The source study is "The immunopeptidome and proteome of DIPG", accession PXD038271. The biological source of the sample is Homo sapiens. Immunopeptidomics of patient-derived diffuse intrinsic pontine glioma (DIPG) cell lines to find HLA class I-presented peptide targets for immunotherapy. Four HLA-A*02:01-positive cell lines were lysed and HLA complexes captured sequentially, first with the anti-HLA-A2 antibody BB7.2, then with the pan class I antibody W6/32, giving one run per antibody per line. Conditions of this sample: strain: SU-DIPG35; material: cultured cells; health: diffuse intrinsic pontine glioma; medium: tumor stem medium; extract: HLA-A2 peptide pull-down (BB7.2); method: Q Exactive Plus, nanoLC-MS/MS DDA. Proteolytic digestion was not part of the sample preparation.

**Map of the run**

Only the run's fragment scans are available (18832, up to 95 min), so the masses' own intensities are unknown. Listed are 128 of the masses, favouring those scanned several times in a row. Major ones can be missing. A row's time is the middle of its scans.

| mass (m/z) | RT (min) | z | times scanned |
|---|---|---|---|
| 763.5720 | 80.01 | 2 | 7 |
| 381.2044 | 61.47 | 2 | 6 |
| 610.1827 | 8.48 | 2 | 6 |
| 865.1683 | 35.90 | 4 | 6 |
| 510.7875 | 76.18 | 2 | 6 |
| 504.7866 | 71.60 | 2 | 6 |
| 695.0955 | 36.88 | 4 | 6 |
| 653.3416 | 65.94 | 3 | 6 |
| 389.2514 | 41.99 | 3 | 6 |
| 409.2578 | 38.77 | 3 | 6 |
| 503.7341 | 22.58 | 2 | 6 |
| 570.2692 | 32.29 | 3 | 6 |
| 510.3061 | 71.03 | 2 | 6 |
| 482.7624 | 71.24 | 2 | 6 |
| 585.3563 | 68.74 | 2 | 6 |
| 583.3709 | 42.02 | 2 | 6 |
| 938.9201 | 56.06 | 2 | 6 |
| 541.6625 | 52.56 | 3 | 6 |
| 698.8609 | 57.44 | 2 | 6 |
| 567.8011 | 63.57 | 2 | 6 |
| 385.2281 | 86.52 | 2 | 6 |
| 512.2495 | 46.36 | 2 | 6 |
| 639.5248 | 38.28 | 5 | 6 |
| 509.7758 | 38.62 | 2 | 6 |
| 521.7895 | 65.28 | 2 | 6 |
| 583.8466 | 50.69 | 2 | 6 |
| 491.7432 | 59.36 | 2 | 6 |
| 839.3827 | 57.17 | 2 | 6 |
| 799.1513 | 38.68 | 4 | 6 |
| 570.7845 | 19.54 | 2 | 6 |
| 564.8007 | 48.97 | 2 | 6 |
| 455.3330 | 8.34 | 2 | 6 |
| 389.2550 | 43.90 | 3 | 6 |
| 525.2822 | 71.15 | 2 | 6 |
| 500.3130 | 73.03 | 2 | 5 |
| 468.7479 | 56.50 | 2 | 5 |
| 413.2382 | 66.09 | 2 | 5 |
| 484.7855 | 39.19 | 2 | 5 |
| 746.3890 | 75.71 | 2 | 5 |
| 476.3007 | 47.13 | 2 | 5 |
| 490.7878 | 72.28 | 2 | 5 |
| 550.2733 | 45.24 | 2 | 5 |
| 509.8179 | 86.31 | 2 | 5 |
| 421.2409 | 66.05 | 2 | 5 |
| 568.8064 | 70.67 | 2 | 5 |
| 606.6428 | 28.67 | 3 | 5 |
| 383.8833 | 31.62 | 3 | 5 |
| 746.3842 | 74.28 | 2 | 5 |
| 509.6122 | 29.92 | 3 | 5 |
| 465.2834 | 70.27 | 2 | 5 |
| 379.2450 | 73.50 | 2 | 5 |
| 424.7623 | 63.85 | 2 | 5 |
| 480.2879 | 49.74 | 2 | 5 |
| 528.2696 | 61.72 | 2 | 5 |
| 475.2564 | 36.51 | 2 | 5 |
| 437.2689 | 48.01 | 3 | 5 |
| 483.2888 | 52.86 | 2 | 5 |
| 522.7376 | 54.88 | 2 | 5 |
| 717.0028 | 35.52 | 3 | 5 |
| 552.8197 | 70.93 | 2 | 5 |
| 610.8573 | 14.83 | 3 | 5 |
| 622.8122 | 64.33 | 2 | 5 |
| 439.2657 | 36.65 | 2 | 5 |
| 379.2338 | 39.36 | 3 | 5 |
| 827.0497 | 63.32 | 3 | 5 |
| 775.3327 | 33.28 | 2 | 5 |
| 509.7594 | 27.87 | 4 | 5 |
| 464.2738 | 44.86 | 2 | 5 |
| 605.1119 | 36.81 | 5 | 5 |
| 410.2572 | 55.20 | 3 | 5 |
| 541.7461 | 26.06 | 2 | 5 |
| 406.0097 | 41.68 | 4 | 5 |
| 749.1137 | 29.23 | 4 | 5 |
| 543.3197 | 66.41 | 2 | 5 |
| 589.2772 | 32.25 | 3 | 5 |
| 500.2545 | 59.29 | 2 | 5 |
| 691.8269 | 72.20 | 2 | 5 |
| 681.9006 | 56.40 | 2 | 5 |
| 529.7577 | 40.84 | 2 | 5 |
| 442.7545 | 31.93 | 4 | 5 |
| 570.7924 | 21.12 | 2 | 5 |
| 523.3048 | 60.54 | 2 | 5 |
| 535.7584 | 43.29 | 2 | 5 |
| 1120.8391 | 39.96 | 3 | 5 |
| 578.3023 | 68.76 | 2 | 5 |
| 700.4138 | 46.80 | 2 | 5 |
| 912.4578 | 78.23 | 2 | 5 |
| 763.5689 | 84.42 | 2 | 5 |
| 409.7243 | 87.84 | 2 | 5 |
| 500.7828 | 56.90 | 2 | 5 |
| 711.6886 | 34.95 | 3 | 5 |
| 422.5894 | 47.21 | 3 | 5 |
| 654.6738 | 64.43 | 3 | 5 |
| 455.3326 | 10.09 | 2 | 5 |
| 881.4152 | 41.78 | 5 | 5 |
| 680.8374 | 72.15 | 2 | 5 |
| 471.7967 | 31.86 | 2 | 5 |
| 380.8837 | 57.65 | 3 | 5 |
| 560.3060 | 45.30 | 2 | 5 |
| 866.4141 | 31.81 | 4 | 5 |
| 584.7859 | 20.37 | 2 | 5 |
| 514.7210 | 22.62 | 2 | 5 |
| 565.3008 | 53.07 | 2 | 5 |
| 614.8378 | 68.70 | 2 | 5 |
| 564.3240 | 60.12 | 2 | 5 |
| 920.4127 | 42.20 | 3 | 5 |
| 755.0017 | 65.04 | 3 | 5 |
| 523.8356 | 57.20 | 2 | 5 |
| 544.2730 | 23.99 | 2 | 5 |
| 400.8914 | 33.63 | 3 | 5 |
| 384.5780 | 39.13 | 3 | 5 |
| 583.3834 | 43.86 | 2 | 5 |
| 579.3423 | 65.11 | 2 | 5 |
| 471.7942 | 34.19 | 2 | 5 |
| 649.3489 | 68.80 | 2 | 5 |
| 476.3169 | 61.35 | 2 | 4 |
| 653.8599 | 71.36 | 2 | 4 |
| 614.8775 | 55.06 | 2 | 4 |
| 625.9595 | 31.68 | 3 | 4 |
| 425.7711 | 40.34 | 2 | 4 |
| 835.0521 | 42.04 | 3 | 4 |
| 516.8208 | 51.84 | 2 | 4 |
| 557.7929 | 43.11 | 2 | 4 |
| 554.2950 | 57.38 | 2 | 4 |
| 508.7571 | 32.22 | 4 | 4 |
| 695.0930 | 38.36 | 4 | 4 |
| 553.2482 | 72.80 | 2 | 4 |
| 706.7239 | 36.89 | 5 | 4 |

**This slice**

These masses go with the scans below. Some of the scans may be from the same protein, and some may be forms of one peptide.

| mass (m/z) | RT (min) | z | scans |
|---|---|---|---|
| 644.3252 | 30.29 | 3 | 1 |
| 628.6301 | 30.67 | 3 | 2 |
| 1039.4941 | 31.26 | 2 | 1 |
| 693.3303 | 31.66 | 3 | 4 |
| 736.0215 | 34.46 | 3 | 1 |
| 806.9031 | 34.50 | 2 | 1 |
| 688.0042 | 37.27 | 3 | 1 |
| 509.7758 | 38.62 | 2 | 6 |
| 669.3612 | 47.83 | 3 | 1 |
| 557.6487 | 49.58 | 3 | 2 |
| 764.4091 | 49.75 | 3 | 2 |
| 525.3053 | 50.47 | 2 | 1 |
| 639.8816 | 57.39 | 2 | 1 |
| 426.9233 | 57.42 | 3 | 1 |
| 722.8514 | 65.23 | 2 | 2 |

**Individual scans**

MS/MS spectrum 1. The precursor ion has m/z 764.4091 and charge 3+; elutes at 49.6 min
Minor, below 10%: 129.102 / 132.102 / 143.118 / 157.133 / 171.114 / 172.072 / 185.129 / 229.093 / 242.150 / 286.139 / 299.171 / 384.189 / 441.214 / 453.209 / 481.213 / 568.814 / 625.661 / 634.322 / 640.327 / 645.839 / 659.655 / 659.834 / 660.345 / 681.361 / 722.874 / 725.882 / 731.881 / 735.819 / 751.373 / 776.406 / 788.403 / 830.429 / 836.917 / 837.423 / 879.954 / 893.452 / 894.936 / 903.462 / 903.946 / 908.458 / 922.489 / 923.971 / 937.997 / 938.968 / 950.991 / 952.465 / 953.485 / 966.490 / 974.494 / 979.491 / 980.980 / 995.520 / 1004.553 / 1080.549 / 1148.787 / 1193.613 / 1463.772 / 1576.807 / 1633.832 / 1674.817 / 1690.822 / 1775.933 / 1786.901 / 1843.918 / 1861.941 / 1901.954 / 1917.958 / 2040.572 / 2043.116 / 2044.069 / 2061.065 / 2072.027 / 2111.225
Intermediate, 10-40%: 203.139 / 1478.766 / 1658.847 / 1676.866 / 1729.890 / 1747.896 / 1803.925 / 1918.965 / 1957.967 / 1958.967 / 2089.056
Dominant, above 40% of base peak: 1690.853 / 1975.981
Putative peptide: VADPPRDSKGLAAAEPTANGGLAL
Confidence: 99%
Close rivals: none in contention
Protein: Neutral amino acid transporter B(0) (SLC1A5, Q15758)
Peak annotations: [(132.102, "y1+"), (143.118, "a2+"), (171.114, "b2+"), (172.072, "NG internal"), (185.129, "y2-H2O+"), (203.139, "y2+"), (229.093, "NGG internal"), (242.150, "GLA internal"), (286.139, "b3+"), (299.171, "GGLA internal"), (384.189, "PTAN internal"), (568.814, "b11++"), (751.373, "b7+"), (788.403, "b16++"), (830.429, "b17-NH3++"), (950.991, "b20-H2O++"), (966.490, "b9+"), (979.491, "b21-H2O++"), (995.520, "y11-H2O+"), (1080.549, "b23++"), (1478.766, "b15+"), (1658.847, "b17-H2O+"), (1676.866, "b17+"), (1729.890, "b18-H2O+"), (1747.896, "b18+"), (1843.918, "b19-H2O+"), (1861.941, "b19+"), (1901.954, "b20-NH3+"), (1918.965, "b20+"), (1957.967, "b21-H2O+"), (1958.967, "b21-NH3+"), (1975.981, "b21+"), (2061.065, "a22+"), (2072.027, "b22-NH3+"), (2089.056, "b22+")]

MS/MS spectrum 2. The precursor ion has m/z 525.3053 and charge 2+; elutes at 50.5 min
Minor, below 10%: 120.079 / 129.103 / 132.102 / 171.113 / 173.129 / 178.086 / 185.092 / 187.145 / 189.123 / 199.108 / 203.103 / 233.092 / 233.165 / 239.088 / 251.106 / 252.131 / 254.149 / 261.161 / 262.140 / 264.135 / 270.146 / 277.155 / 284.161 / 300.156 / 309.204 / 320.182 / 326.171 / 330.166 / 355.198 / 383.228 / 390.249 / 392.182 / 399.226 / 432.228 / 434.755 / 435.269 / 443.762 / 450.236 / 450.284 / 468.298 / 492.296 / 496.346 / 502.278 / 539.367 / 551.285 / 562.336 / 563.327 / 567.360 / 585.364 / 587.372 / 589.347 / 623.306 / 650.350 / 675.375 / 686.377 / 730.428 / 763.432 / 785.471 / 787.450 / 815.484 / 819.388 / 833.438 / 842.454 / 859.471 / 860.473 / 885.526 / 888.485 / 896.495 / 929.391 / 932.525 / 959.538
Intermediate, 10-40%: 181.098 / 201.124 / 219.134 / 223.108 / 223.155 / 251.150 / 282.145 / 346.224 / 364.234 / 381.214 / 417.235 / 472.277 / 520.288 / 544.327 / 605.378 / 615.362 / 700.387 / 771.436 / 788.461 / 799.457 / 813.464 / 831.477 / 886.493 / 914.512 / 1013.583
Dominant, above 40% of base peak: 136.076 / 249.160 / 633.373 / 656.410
Putative peptide: HLLPTAPTTV
Confidence: 99%
Close rivals: none in contention
Protein: Activating transcription factor 7-interacting protein 1 (ATF7IP, Q6VMQ6)
Peak annotations: [(171.113, "PT-CO internal"), (181.098, "PT-H2O internal"), (185.092, "TT-H2O internal"), (199.108, "PT internal"), (201.124, "y2-H2O+"), (203.103, "TT internal"), (219.134, "y2+"), (223.155, "a2+"), (251.150, "b2+"), (270.146, "PTA internal"), (282.145, "PTT-H2O internal"), (300.156, "PTT internal"), (320.182, "y3+"), (346.224, "b3-H2O+"), (364.234, "b3+"), (383.228, "LPTA internal"), (399.226, "y4-H2O+"), (417.235, "y4+"), (544.327, "b5-H2O+"), (562.336, "b5+"), (605.378, "a6+"), (615.362, "b6-H2O+"), (633.373, "b6+"), (686.377, "y7+"), (730.428, "b7+"), (799.457, "y8+"), (813.464, "b8-H2O+"), (831.477, "b8+"), (914.512, "b9-H2O+"), (932.525, "b9+")]
Another precursor seems to contribute: YLDPRITVA [z=2] - y2+ 189.123, b2+ 277.155, b3+ 392.182, y6+ 656.410, y7+ 771.436, b7+ 859.471

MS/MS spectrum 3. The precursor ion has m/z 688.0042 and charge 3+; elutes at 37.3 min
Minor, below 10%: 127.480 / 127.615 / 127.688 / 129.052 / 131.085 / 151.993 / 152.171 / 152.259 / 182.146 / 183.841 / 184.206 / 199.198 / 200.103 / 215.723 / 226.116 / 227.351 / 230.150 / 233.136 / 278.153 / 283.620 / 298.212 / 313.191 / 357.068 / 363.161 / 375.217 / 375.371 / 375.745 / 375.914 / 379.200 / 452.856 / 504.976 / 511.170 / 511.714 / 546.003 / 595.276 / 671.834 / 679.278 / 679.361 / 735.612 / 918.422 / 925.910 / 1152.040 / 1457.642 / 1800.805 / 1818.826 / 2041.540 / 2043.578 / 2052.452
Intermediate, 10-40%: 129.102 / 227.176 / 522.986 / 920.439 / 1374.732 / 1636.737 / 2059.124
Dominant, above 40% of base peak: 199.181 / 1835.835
Putative peptide: LIAQDNETEKPIDSETKM
Confidence: 90%
Close rivals: none in contention
Protein: Excitatory amino acid transporter 1 (SLC1A3, P43003)
Peak annotations: [(199.181, "a2+"), (200.103, "AQ internal"), (227.176, "b2+"), (230.150, "TK internal"), (278.153, "y2+"), (298.212, "b3+"), (379.200, "y3+"), (595.276, "y5+"), (918.422, "y16++"), (920.439, "y8+"), (1636.737, "y14+"), (1835.835, "y16+")]

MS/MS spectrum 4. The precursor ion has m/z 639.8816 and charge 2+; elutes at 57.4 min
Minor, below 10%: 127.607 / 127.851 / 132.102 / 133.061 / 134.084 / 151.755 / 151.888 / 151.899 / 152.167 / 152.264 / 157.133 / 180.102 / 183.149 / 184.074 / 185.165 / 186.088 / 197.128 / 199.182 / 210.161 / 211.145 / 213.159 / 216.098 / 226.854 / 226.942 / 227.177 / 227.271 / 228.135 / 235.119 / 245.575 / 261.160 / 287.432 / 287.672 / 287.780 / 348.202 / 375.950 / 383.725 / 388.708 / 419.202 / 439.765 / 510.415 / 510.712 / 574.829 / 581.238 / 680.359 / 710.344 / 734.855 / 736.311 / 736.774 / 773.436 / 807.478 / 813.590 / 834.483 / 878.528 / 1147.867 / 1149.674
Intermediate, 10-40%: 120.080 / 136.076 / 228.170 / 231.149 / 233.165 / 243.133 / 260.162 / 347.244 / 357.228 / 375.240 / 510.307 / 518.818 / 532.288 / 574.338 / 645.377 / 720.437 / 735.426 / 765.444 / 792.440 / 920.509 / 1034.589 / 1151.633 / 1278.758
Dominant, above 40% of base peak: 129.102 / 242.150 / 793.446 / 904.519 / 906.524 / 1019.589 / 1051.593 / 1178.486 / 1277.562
Putative peptide: KVFPSPHILQI
Confidence: 99%
Close rivals: none in contention
Protein: Zinc finger and BTB domain-containing protein 18 (ZBTB18, Q99592)
Peak annotations: [(120.080, "imm. F"), (132.102, "y1+"), (199.182, "IL-CO internal"), (210.161, "b2-H2O+"), (211.145, "b2-NH3+"), (227.177, "IL internal"), (228.170, "b2+"), (235.119, "PH internal"), (242.150, "y2-H2O+"), (243.133, "y2-NH3+"), (260.162, "y2+"), (347.244, "a3+"), (348.202, "PHI internal"), (357.228, "b3-H2O+"), (375.240, "b3+"), (388.708, "b7-NH3++"), (419.202, "PSPH internal"), (510.307, "b9++"), (532.288, "PSPHI internal"), (574.338, "b10++"), (645.377, "PSPHIL internal"), (720.437, "y6+"), (765.444, "a7+"), (793.446, "b7+"), (807.478, "y7+"), (878.528, "a8+"), (904.519, "y8+"), (906.524, "b8+"), (1019.589, "b9+"), (1051.593, "y9+"), (1278.758, "precursor+")]

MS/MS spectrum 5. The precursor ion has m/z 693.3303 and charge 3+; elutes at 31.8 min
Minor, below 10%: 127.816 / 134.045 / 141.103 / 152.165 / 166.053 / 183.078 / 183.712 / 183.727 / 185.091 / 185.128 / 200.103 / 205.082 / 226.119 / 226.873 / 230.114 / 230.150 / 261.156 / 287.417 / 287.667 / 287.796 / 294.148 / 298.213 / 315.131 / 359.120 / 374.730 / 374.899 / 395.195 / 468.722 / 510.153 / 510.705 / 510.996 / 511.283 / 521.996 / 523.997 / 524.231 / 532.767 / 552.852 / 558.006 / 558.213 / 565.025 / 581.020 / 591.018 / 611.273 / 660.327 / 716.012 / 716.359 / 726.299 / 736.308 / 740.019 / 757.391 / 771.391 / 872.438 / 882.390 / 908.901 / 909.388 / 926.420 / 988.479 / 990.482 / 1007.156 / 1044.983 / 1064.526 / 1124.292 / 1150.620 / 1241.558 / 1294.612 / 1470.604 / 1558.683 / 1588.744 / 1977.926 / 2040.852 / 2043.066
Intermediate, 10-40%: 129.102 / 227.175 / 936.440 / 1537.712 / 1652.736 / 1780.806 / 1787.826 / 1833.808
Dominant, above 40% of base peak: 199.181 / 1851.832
Against scan 3, this peptide measures about 15.98 Da heavier. The peaks in common include that scan's b2+ and b3+. Shifted by that mass, divided by the ion's charge: that scan's y14+ to 1652.736, y16+ to 1851.832, y16++ to 926.420.
Putative peptide: LIAQDNETEKPIDSETKM[Oxidation]
Confidence: 99%
Close rivals: none in contention
Protein: Excitatory amino acid transporter 1 (SLC1A3, P43003)
Peak annotations: [(166.053, "y1+"), (185.128, "IA internal"), (199.181, "a2+"), (200.103, "AQ internal"), (227.175, "b2+"), (230.150, "y2-CH4SO+"), (294.148, "y2+"), (298.213, "b3+"), (315.131, "AQD internal"), (359.120, "DNE internal"), (395.195, "y3+"), (468.722, "y8++"), (524.231, "y4+"), (532.767, "y9++"), (611.273, "y5+"), (726.299, "y6+"), (872.438, "y8-CH4SO+"), (882.390, "y15-NH3++"), (926.420, "y16++"), (936.440, "y8+"), (1064.526, "y9+"), (1294.612, "y11+"), (1537.712, "y13+"), (1588.744, "y14-CH4SO+"), (1652.736, "y14+"), (1780.806, "y15+"), (1787.826, "y16-CH4SO+"), (1833.808, "y16-H2O+"), (1851.832, "y16+")]

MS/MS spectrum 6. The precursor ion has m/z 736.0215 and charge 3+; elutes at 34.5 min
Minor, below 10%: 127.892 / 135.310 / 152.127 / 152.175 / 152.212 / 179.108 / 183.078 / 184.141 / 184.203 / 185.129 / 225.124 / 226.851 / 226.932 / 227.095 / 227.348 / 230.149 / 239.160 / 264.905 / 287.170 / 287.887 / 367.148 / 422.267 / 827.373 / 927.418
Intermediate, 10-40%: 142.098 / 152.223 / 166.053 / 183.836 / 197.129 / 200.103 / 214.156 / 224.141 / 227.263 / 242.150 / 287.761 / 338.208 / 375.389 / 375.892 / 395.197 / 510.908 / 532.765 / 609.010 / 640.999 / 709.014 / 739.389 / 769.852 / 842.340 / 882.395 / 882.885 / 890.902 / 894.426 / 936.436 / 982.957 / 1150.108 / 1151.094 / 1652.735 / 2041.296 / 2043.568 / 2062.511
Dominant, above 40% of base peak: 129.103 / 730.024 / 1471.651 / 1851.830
Against scan 5, this peptide measures about 128.07 Da heavier. Recurring here: scan 5's y1+, y3+, y8+, y9++, y14+ and y16+.
Putative peptide: QLIAQDNETEKPIDSETKM[Oxidation]
Confidence: 90%
Close rivals: none in contention
Protein: Excitatory amino acid transporter 1 (SLC1A3, P43003)
Peak annotations: [(166.053, "y1+"), (185.129, "IA internal"), (200.103, "AQ internal"), (214.156, "a2+"), (224.141, "b2-H2O+"), (225.124, "b2-NH3+"), (230.149, "y2-CH4SO+"), (242.150, "b2+"), (338.208, "b3-NH3+"), (395.197, "y3+"), (532.765, "y9++"), (730.024, "precursor-H2O+++"), (882.395, "y15-NH3++"), (890.902, "y15++"), (894.426, "b8-H2O+"), (936.436, "y8+"), (982.957, "y17++"), (1652.735, "y14+"), (1851.830, "y16+")]

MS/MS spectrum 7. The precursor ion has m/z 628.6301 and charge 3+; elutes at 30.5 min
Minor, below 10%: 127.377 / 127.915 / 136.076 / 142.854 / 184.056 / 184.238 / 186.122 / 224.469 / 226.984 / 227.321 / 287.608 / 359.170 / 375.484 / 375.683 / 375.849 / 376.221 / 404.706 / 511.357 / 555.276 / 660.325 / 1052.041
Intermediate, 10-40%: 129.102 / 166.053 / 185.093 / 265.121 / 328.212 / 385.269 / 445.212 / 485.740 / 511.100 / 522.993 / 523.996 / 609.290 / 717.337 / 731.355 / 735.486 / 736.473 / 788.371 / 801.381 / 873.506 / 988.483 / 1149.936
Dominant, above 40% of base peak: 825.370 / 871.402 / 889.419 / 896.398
Putative peptide: YRGPAGDATVASEKESVM[Oxidation]
Confidence: 90%
Close rivals: none in contention
Protein: Neutral amino acid transporter B(0) (SLC1A5, Q15758)
Peak annotations: [(136.076, "imm. Y"), (166.053, "y1+"), (265.121, "y2+"), (359.170, "b7++"), (445.212, "b9++"), (485.740, "b10-H2O++"), (609.290, "y5+"), (717.337, "b7+"), (788.371, "b8+"), (801.381, "b16-H2O++"), (825.370, "y7+"), (871.402, "b9-H2O+"), (889.419, "b9+"), (896.398, "y8+"), (988.483, "b10+")]

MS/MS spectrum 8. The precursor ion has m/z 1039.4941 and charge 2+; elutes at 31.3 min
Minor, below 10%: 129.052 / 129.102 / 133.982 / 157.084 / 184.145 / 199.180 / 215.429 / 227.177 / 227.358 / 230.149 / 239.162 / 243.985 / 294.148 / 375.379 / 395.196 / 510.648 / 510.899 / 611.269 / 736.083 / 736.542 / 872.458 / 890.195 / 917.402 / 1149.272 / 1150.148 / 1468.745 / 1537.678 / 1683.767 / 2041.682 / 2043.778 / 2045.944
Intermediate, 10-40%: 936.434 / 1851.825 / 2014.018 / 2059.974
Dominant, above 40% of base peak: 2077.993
The same neutral mass as scan 5, at another charge. Recurring here: scan 5's b2+, y2+, y3+, y5+, y8+ and y16+.
Putative peptide: LIAQDNETEKPIDSETKM[Oxidation]
Confidence: 90%
Close rivals: none in contention
Protein: Excitatory amino acid transporter 1 (SLC1A3, P43003)
Peak annotations: [(199.180, "a2+"), (227.177, "b2+"), (230.149, "y2-CH4SO+"), (294.148, "y2+"), (395.196, "y3+"), (611.269, "y5+"), (917.402, "y16-H2O++"), (936.434, "y8+"), (1851.825, "y16+"), (2077.993, "precursor+")]

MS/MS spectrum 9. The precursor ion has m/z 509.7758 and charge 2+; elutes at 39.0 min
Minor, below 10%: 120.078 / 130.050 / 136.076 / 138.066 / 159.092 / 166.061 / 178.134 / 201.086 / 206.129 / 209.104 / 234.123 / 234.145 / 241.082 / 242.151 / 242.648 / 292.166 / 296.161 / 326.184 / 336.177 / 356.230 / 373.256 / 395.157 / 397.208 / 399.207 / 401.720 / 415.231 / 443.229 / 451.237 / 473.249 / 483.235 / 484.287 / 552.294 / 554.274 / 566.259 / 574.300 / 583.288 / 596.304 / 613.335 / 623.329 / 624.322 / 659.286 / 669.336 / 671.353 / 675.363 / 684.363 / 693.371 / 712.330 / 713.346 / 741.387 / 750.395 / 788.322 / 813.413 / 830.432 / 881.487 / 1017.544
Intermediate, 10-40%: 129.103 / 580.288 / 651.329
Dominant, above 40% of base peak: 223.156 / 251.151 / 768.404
Putative peptide: HLPPTFHAV
Confidence: 99%
Close rivals: none in contention
Protein: Ras GTPase-activating protein 4 (RASA4, O43374) (or a close relative)
Peak annotations: [(120.078, "imm. F"), (209.104, "HA internal"), (223.156, "a2+"), (251.151, "b2+"), (296.161, "PPT internal"), (326.184, "y3+"), (336.177, "y6++"), (443.229, "PPTF internal"), (451.237, "b8++"), (473.249, "y4+"), (483.235, "PTFH internal"), (554.274, "PTFHA internal"), (574.300, "y5+"), (580.288, "PPTFH internal"), (651.329, "PPTFHA internal"), (671.353, "y6+"), (675.363, "b6-H2O+"), (693.371, "b6+"), (750.395, "y7-H2O+"), (768.404, "y7+"), (830.432, "b7+"), (881.487, "y8+")]

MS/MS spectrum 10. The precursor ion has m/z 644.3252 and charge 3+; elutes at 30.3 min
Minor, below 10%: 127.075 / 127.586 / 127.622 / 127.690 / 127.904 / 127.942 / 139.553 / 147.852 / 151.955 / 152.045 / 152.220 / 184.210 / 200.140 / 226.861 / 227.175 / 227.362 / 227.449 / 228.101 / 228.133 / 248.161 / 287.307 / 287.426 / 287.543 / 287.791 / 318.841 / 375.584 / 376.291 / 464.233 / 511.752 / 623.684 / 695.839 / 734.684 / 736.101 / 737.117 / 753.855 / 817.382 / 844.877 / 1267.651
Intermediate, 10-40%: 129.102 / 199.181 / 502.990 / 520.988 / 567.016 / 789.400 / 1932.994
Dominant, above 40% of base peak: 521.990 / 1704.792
Against scan 3, the neutral mass is about 131.04 Da lighter. Shared peaks include scan 3's b2+. Shifted by that mass: scan 3's y3+ to 248.161 (y2+ here), y5+ to 464.233 (y4+ here), y8+ to 789.400 (y7+ here), y16+ to 1704.792 (y15+ here).
Putative peptide: LIAQDNETEKPIDSETK
Confidence: 90%
Close rivals: none in contention
Protein: Excitatory amino acid transporter 1 (SLC1A3, P43003)
Peak annotations: [(129.102, "y1-H2O+"), (199.181, "a2+"), (227.175, "b2+"), (248.161, "y2+"), (464.233, "y4+"), (695.839, "y12++"), (789.400, "y7+"), (817.382, "y14++"), (1704.792, "y15+")]

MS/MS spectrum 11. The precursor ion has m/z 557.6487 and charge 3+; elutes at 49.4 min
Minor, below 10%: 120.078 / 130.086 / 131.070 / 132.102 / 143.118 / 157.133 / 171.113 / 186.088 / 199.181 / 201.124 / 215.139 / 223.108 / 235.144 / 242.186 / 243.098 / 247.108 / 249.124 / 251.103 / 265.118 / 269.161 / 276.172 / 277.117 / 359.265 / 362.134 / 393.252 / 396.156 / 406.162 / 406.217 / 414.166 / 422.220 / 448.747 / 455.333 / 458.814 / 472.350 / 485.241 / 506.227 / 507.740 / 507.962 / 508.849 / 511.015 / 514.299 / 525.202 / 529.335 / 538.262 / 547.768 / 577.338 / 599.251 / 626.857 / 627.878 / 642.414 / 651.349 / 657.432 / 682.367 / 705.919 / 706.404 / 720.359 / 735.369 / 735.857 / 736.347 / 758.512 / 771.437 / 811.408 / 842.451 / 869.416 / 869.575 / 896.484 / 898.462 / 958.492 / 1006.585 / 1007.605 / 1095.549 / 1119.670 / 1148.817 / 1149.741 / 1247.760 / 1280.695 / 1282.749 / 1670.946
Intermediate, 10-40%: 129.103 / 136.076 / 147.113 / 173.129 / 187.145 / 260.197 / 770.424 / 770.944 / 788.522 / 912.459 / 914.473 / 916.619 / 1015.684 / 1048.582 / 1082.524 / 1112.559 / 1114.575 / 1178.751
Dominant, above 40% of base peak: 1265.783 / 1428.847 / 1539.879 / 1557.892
Putative peptide: [Acetyl]-AEYSYVKSTKLVLK
Confidence: 99%
Close rivals: none in contention
Protein: Protein FRG1 (FRG1, Q14331)
Peak annotations: [(129.103, "y1-H2O+"), (130.086, "y1-NH3+"), (136.076, "imm. Y"), (147.113, "y1+"), (223.108, "YS-CO internal"), (242.186, "y2-H2O+"), (243.098, "b2+"), (251.103, "YS internal"), (260.197, "y2+"), (359.265, "y3+"), (396.156, "YSY-H2O internal"), (406.162, "b3+"), (414.166, "YSY internal"), (458.814, "y8++"), (472.350, "y4+"), (705.919, "y12-H2O++"), (788.522, "y7+"), (916.619, "y8+"), (1015.684, "y9+"), (1178.751, "y10+"), (1265.783, "y11+"), (1428.847, "y12+"), (1539.879, "y13-H2O+"), (1557.892, "y13+"), (1670.946, "precursor+")]

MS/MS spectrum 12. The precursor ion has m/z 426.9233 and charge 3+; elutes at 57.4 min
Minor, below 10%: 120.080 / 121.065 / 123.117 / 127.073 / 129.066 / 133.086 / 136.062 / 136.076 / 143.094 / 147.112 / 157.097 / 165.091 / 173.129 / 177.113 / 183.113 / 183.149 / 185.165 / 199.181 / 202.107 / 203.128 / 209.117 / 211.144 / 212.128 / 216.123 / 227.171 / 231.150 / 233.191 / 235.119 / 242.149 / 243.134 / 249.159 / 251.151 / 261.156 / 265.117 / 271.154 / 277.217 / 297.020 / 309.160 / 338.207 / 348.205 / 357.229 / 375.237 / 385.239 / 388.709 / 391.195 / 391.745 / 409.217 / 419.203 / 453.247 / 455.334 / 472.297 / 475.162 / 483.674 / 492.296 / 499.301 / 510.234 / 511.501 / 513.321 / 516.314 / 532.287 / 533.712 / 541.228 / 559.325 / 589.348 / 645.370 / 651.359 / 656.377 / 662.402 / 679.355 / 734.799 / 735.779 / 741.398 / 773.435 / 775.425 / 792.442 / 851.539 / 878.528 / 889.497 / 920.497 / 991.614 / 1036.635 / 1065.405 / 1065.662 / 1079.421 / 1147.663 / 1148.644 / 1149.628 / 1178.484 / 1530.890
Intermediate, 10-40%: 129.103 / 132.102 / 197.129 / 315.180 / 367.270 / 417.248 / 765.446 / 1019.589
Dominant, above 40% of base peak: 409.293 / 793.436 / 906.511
Same neutral mass as scan 4, in a different charge state and at about the same time. Shared peaks include scan 4's b3+, b7+, b8+ and y1+.
Putative peptide: KVFPSPHILQI
Confidence: 99%
Close rivals: none in contention
Protein: Zinc finger and BTB domain-containing protein 18 (ZBTB18, Q99592)
Peak annotations: [(120.080, "imm. F"), (132.102, "y1+"), (211.144, "b2-NH3+"), (242.149, "y2-H2O+"), (243.134, "y2-NH3+"), (348.205, "PHI internal"), (357.229, "b3-H2O+"), (375.237, "b3+"), (388.709, "b7-NH3++"), (419.203, "PSPH internal"), (472.297, "b4+"), (492.296, "HILQ internal"), (532.287, "PSPHI internal"), (559.325, "b5+"), (589.348, "PHILQ internal"), (645.370, "PSPHIL internal"), (656.377, "b6+"), (765.446, "a7+"), (775.425, "b7-H2O+"), (793.436, "b7+"), (878.528, "a8+"), (889.497, "b8-NH3+"), (906.511, "b8+"), (1147.663, "b10+")]

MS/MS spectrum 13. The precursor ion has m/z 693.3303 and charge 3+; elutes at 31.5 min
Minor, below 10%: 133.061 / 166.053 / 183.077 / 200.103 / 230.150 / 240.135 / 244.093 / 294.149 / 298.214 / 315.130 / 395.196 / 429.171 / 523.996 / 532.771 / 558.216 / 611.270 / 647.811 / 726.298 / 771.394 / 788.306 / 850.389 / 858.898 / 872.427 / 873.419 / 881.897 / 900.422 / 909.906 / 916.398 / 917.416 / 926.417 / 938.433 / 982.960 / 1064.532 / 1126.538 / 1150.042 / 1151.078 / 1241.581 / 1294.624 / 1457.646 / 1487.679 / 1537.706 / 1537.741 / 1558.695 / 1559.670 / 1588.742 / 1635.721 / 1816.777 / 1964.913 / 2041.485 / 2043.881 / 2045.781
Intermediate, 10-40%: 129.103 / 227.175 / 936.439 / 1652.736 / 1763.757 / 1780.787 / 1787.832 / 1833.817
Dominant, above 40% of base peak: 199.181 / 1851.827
Same precursor as scan 5 and at about the same time. The peaks in common include that scan's y9+, y9++, y11+, y13+, y14+, y15+, y16+ and y16++.
Putative peptide: LIAQDNETEKPIDSETKM[Oxidation]
Confidence: 99%
Close rivals: none in contention
Protein: Excitatory amino acid transporter 1 (SLC1A3, P43003)
Peak annotations: [(166.053, "y1+"), (199.181, "a2+"), (200.103, "AQ internal"), (227.175, "b2+"), (230.150, "y2-CH4SO+"), (244.093, "QD internal"), (294.149, "y2+"), (298.214, "b3+"), (315.130, "AQD internal"), (395.196, "y3+"), (429.171, "AQDN internal"), (532.771, "y9++"), (611.270, "y5+"), (647.811, "y11++"), (726.298, "y6+"), (881.897, "y15-H2O++"), (917.416, "y16-H2O++"), (926.417, "y16++"), (936.439, "y8+"), (982.960, "y17++"), (1064.532, "y9+"), (1294.624, "y11+"), (1537.706, "y13+"), (1537.741, "b14-NH3+"), (1588.742, "y14-CH4SO+"), (1635.721, "y14-NH3+"), (1652.736, "y14+"), (1763.757, "y15-NH3+"), (1780.787, "y15+"), (1787.832, "y16-CH4SO+"), (1833.817, "y16-H2O+"), (1851.827, "y16+"), (1964.913, "y17+")]

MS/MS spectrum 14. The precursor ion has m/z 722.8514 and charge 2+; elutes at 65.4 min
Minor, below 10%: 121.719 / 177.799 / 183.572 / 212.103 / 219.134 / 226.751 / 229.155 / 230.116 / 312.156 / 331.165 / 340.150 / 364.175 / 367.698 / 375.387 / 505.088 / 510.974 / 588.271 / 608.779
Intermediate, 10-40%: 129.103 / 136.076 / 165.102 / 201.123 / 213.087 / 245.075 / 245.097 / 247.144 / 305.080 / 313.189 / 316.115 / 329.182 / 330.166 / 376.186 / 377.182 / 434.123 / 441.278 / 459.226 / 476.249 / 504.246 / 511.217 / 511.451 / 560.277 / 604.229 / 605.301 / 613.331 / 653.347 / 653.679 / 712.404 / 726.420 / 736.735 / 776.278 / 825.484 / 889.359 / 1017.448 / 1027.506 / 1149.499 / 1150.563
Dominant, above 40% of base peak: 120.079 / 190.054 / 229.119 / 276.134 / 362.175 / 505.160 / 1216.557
Putative peptide: [Acetyl]-M[Oxidation]DEAVGDLKQALP
Confidence: 99%
Close rivals: none in contention
Protein: Pachytene checkpoint protein 2 homolog (TRIP13, Q15645)
Peak annotations: [(190.054, "b1+"), (229.155, "y2+"), (305.080, "b2+"), (313.189, "QAL internal"), (316.115, "DEA internal"), (434.123, "b3+"), (505.160, "b4+"), (604.229, "b5+"), (608.779, "b11++"), (776.278, "b7+"), (889.359, "b8+"), (1017.448, "b9+"), (1216.557, "b11+")]

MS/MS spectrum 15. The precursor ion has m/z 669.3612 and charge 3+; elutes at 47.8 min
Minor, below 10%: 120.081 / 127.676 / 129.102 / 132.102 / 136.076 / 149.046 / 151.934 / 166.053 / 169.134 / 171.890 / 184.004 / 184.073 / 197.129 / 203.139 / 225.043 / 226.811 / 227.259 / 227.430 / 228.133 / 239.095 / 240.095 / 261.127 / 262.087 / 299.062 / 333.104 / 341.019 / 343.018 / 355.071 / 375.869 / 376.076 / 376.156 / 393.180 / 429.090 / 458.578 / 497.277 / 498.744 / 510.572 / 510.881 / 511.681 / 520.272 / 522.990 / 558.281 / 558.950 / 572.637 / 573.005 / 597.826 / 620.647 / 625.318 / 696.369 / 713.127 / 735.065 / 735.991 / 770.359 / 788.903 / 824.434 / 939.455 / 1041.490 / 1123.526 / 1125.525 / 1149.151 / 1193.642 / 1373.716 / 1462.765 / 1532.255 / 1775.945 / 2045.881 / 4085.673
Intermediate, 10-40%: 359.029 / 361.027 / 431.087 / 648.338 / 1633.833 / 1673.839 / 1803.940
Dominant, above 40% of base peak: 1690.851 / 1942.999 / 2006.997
Compared with scan 1, this peptide measures about 285.14 Da lighter. The peaks in common include scan 1's y1+ and y2+. Moved by the same mass: scan 1's b18+ to 1462.765 (b15+ here), b20+ to 1633.833 (b17+ here), b21+ to 1690.851 (b18+ here), b22+ to 1803.940 (b19+ here).
Putative peptide: PPRDSKGLAAAEPTANGGLAL
Confidence: 90%
Close rivals: none in contention
Protein: Neutral amino acid transporter B(0) (SLC1A5, Q15758)
Peak annotations: [(132.102, "y1+"), (203.139, "y2+"), (228.133, "GGL internal"), (497.277, "b10++"), (696.369, "b14++"), (788.903, "b16++"), (1373.716, "b14-H2O+"), (1462.765, "b15+"), (1633.833, "b17+"), (1673.839, "b18-NH3+"), (1690.851, "b18+"), (1775.945, "a19+"), (1803.940, "b19+")]

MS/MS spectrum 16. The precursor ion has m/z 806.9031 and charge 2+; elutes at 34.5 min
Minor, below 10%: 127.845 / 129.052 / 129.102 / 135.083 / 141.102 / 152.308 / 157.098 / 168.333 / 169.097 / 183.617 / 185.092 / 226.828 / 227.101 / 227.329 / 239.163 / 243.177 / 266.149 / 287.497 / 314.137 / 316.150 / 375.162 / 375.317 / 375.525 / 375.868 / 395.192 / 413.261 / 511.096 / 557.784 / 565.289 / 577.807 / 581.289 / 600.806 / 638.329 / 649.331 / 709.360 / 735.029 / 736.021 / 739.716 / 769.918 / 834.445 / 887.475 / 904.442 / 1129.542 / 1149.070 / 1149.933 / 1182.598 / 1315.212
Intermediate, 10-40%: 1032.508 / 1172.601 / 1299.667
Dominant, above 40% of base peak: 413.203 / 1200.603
Putative peptide: SPEPARAPPEPAPPAE
Confidence: 99%
Close rivals: none in contention
Protein: Matrix-remodeling-associated protein 7 (MXRA7, P84157)
Peak annotations: [(141.102, "PA-CO internal"), (157.098, "a2+"), (169.097, "PA internal"), (185.092, "b2+"), (227.101, "PE internal"), (266.149, "APP internal"), (314.137, "b3+"), (316.150, "y3+"), (395.192, "y4-H2O+"), (413.203, "y4+"), (557.784, "y11-NH3++"), (565.289, "b11++"), (581.289, "y6+"), (600.806, "b12++"), (638.329, "b6+"), (649.331, "b13++"), (709.360, "b7+"), (904.442, "y9+"), (1032.508, "b10+"), (1129.542, "b11+"), (1172.601, "a12+"), (1182.598, "b12-H2O+"), (1200.603, "b12+"), (1299.667, "y13+")]

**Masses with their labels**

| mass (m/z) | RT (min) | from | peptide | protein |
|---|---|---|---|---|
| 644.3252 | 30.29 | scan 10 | LIAQDNETEKPIDSETK | SLC1A3 |
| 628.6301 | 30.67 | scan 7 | YRGPAGDATVASEKESVM[Oxidation] | SLC1A5 |
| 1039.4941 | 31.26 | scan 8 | LIAQDNETEKPIDSETKM[Oxidation] | SLC1A3 |
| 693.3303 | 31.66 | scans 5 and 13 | LIAQDNETEKPIDSETKM[Oxidation] | SLC1A3 |
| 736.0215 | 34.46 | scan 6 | QLIAQDNETEKPIDSETKM[Oxidation] | SLC1A3 |
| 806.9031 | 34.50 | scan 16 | SPEPARAPPEPAPPAE | MXRA7 |
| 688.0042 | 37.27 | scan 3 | LIAQDNETEKPIDSETKM | SLC1A3 |
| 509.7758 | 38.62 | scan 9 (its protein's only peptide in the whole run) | HLPPTFHAV | RASA4 (or a close relative) (rests on one peptide) |
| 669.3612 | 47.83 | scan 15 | PPRDSKGLAAAEPTANGGLAL | SLC1A5 |
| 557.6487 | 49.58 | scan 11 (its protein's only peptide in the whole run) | [Acetyl]-AEYSYVKSTKLVLK | FRG1 (rests on one peptide) |
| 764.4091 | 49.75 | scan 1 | VADPPRDSKGLAAAEPTANGGLAL | SLC1A5 |
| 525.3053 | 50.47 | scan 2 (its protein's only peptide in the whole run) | HLLPTAPTTV | ATF7IP (rests on one peptide) |
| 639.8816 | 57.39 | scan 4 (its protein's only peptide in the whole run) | KVFPSPHILQI | ZBTB18 (rests on one peptide) |
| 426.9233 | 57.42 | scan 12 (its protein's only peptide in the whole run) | KVFPSPHILQI | ZBTB18 (rests on one peptide) |
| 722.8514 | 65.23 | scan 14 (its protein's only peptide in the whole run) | [Acetyl]-M[Oxidation]DEAVGDLKQALP | TRIP13 (rests on one peptide) |

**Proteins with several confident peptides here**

- Scans 1, 7 and 15: 3 peptides of Neutral amino acid transporter B(0) (SLC1A5, Q15758). These scans cover residues 2-25 and 524-541 of its 541 residues.
- Scans 3, 5, 6, 8, 10 and 13: 3 peptides of Excitatory amino acid transporter 1 (SLC1A3, P43003). These scans cover residues 524-542 of its 542 residues.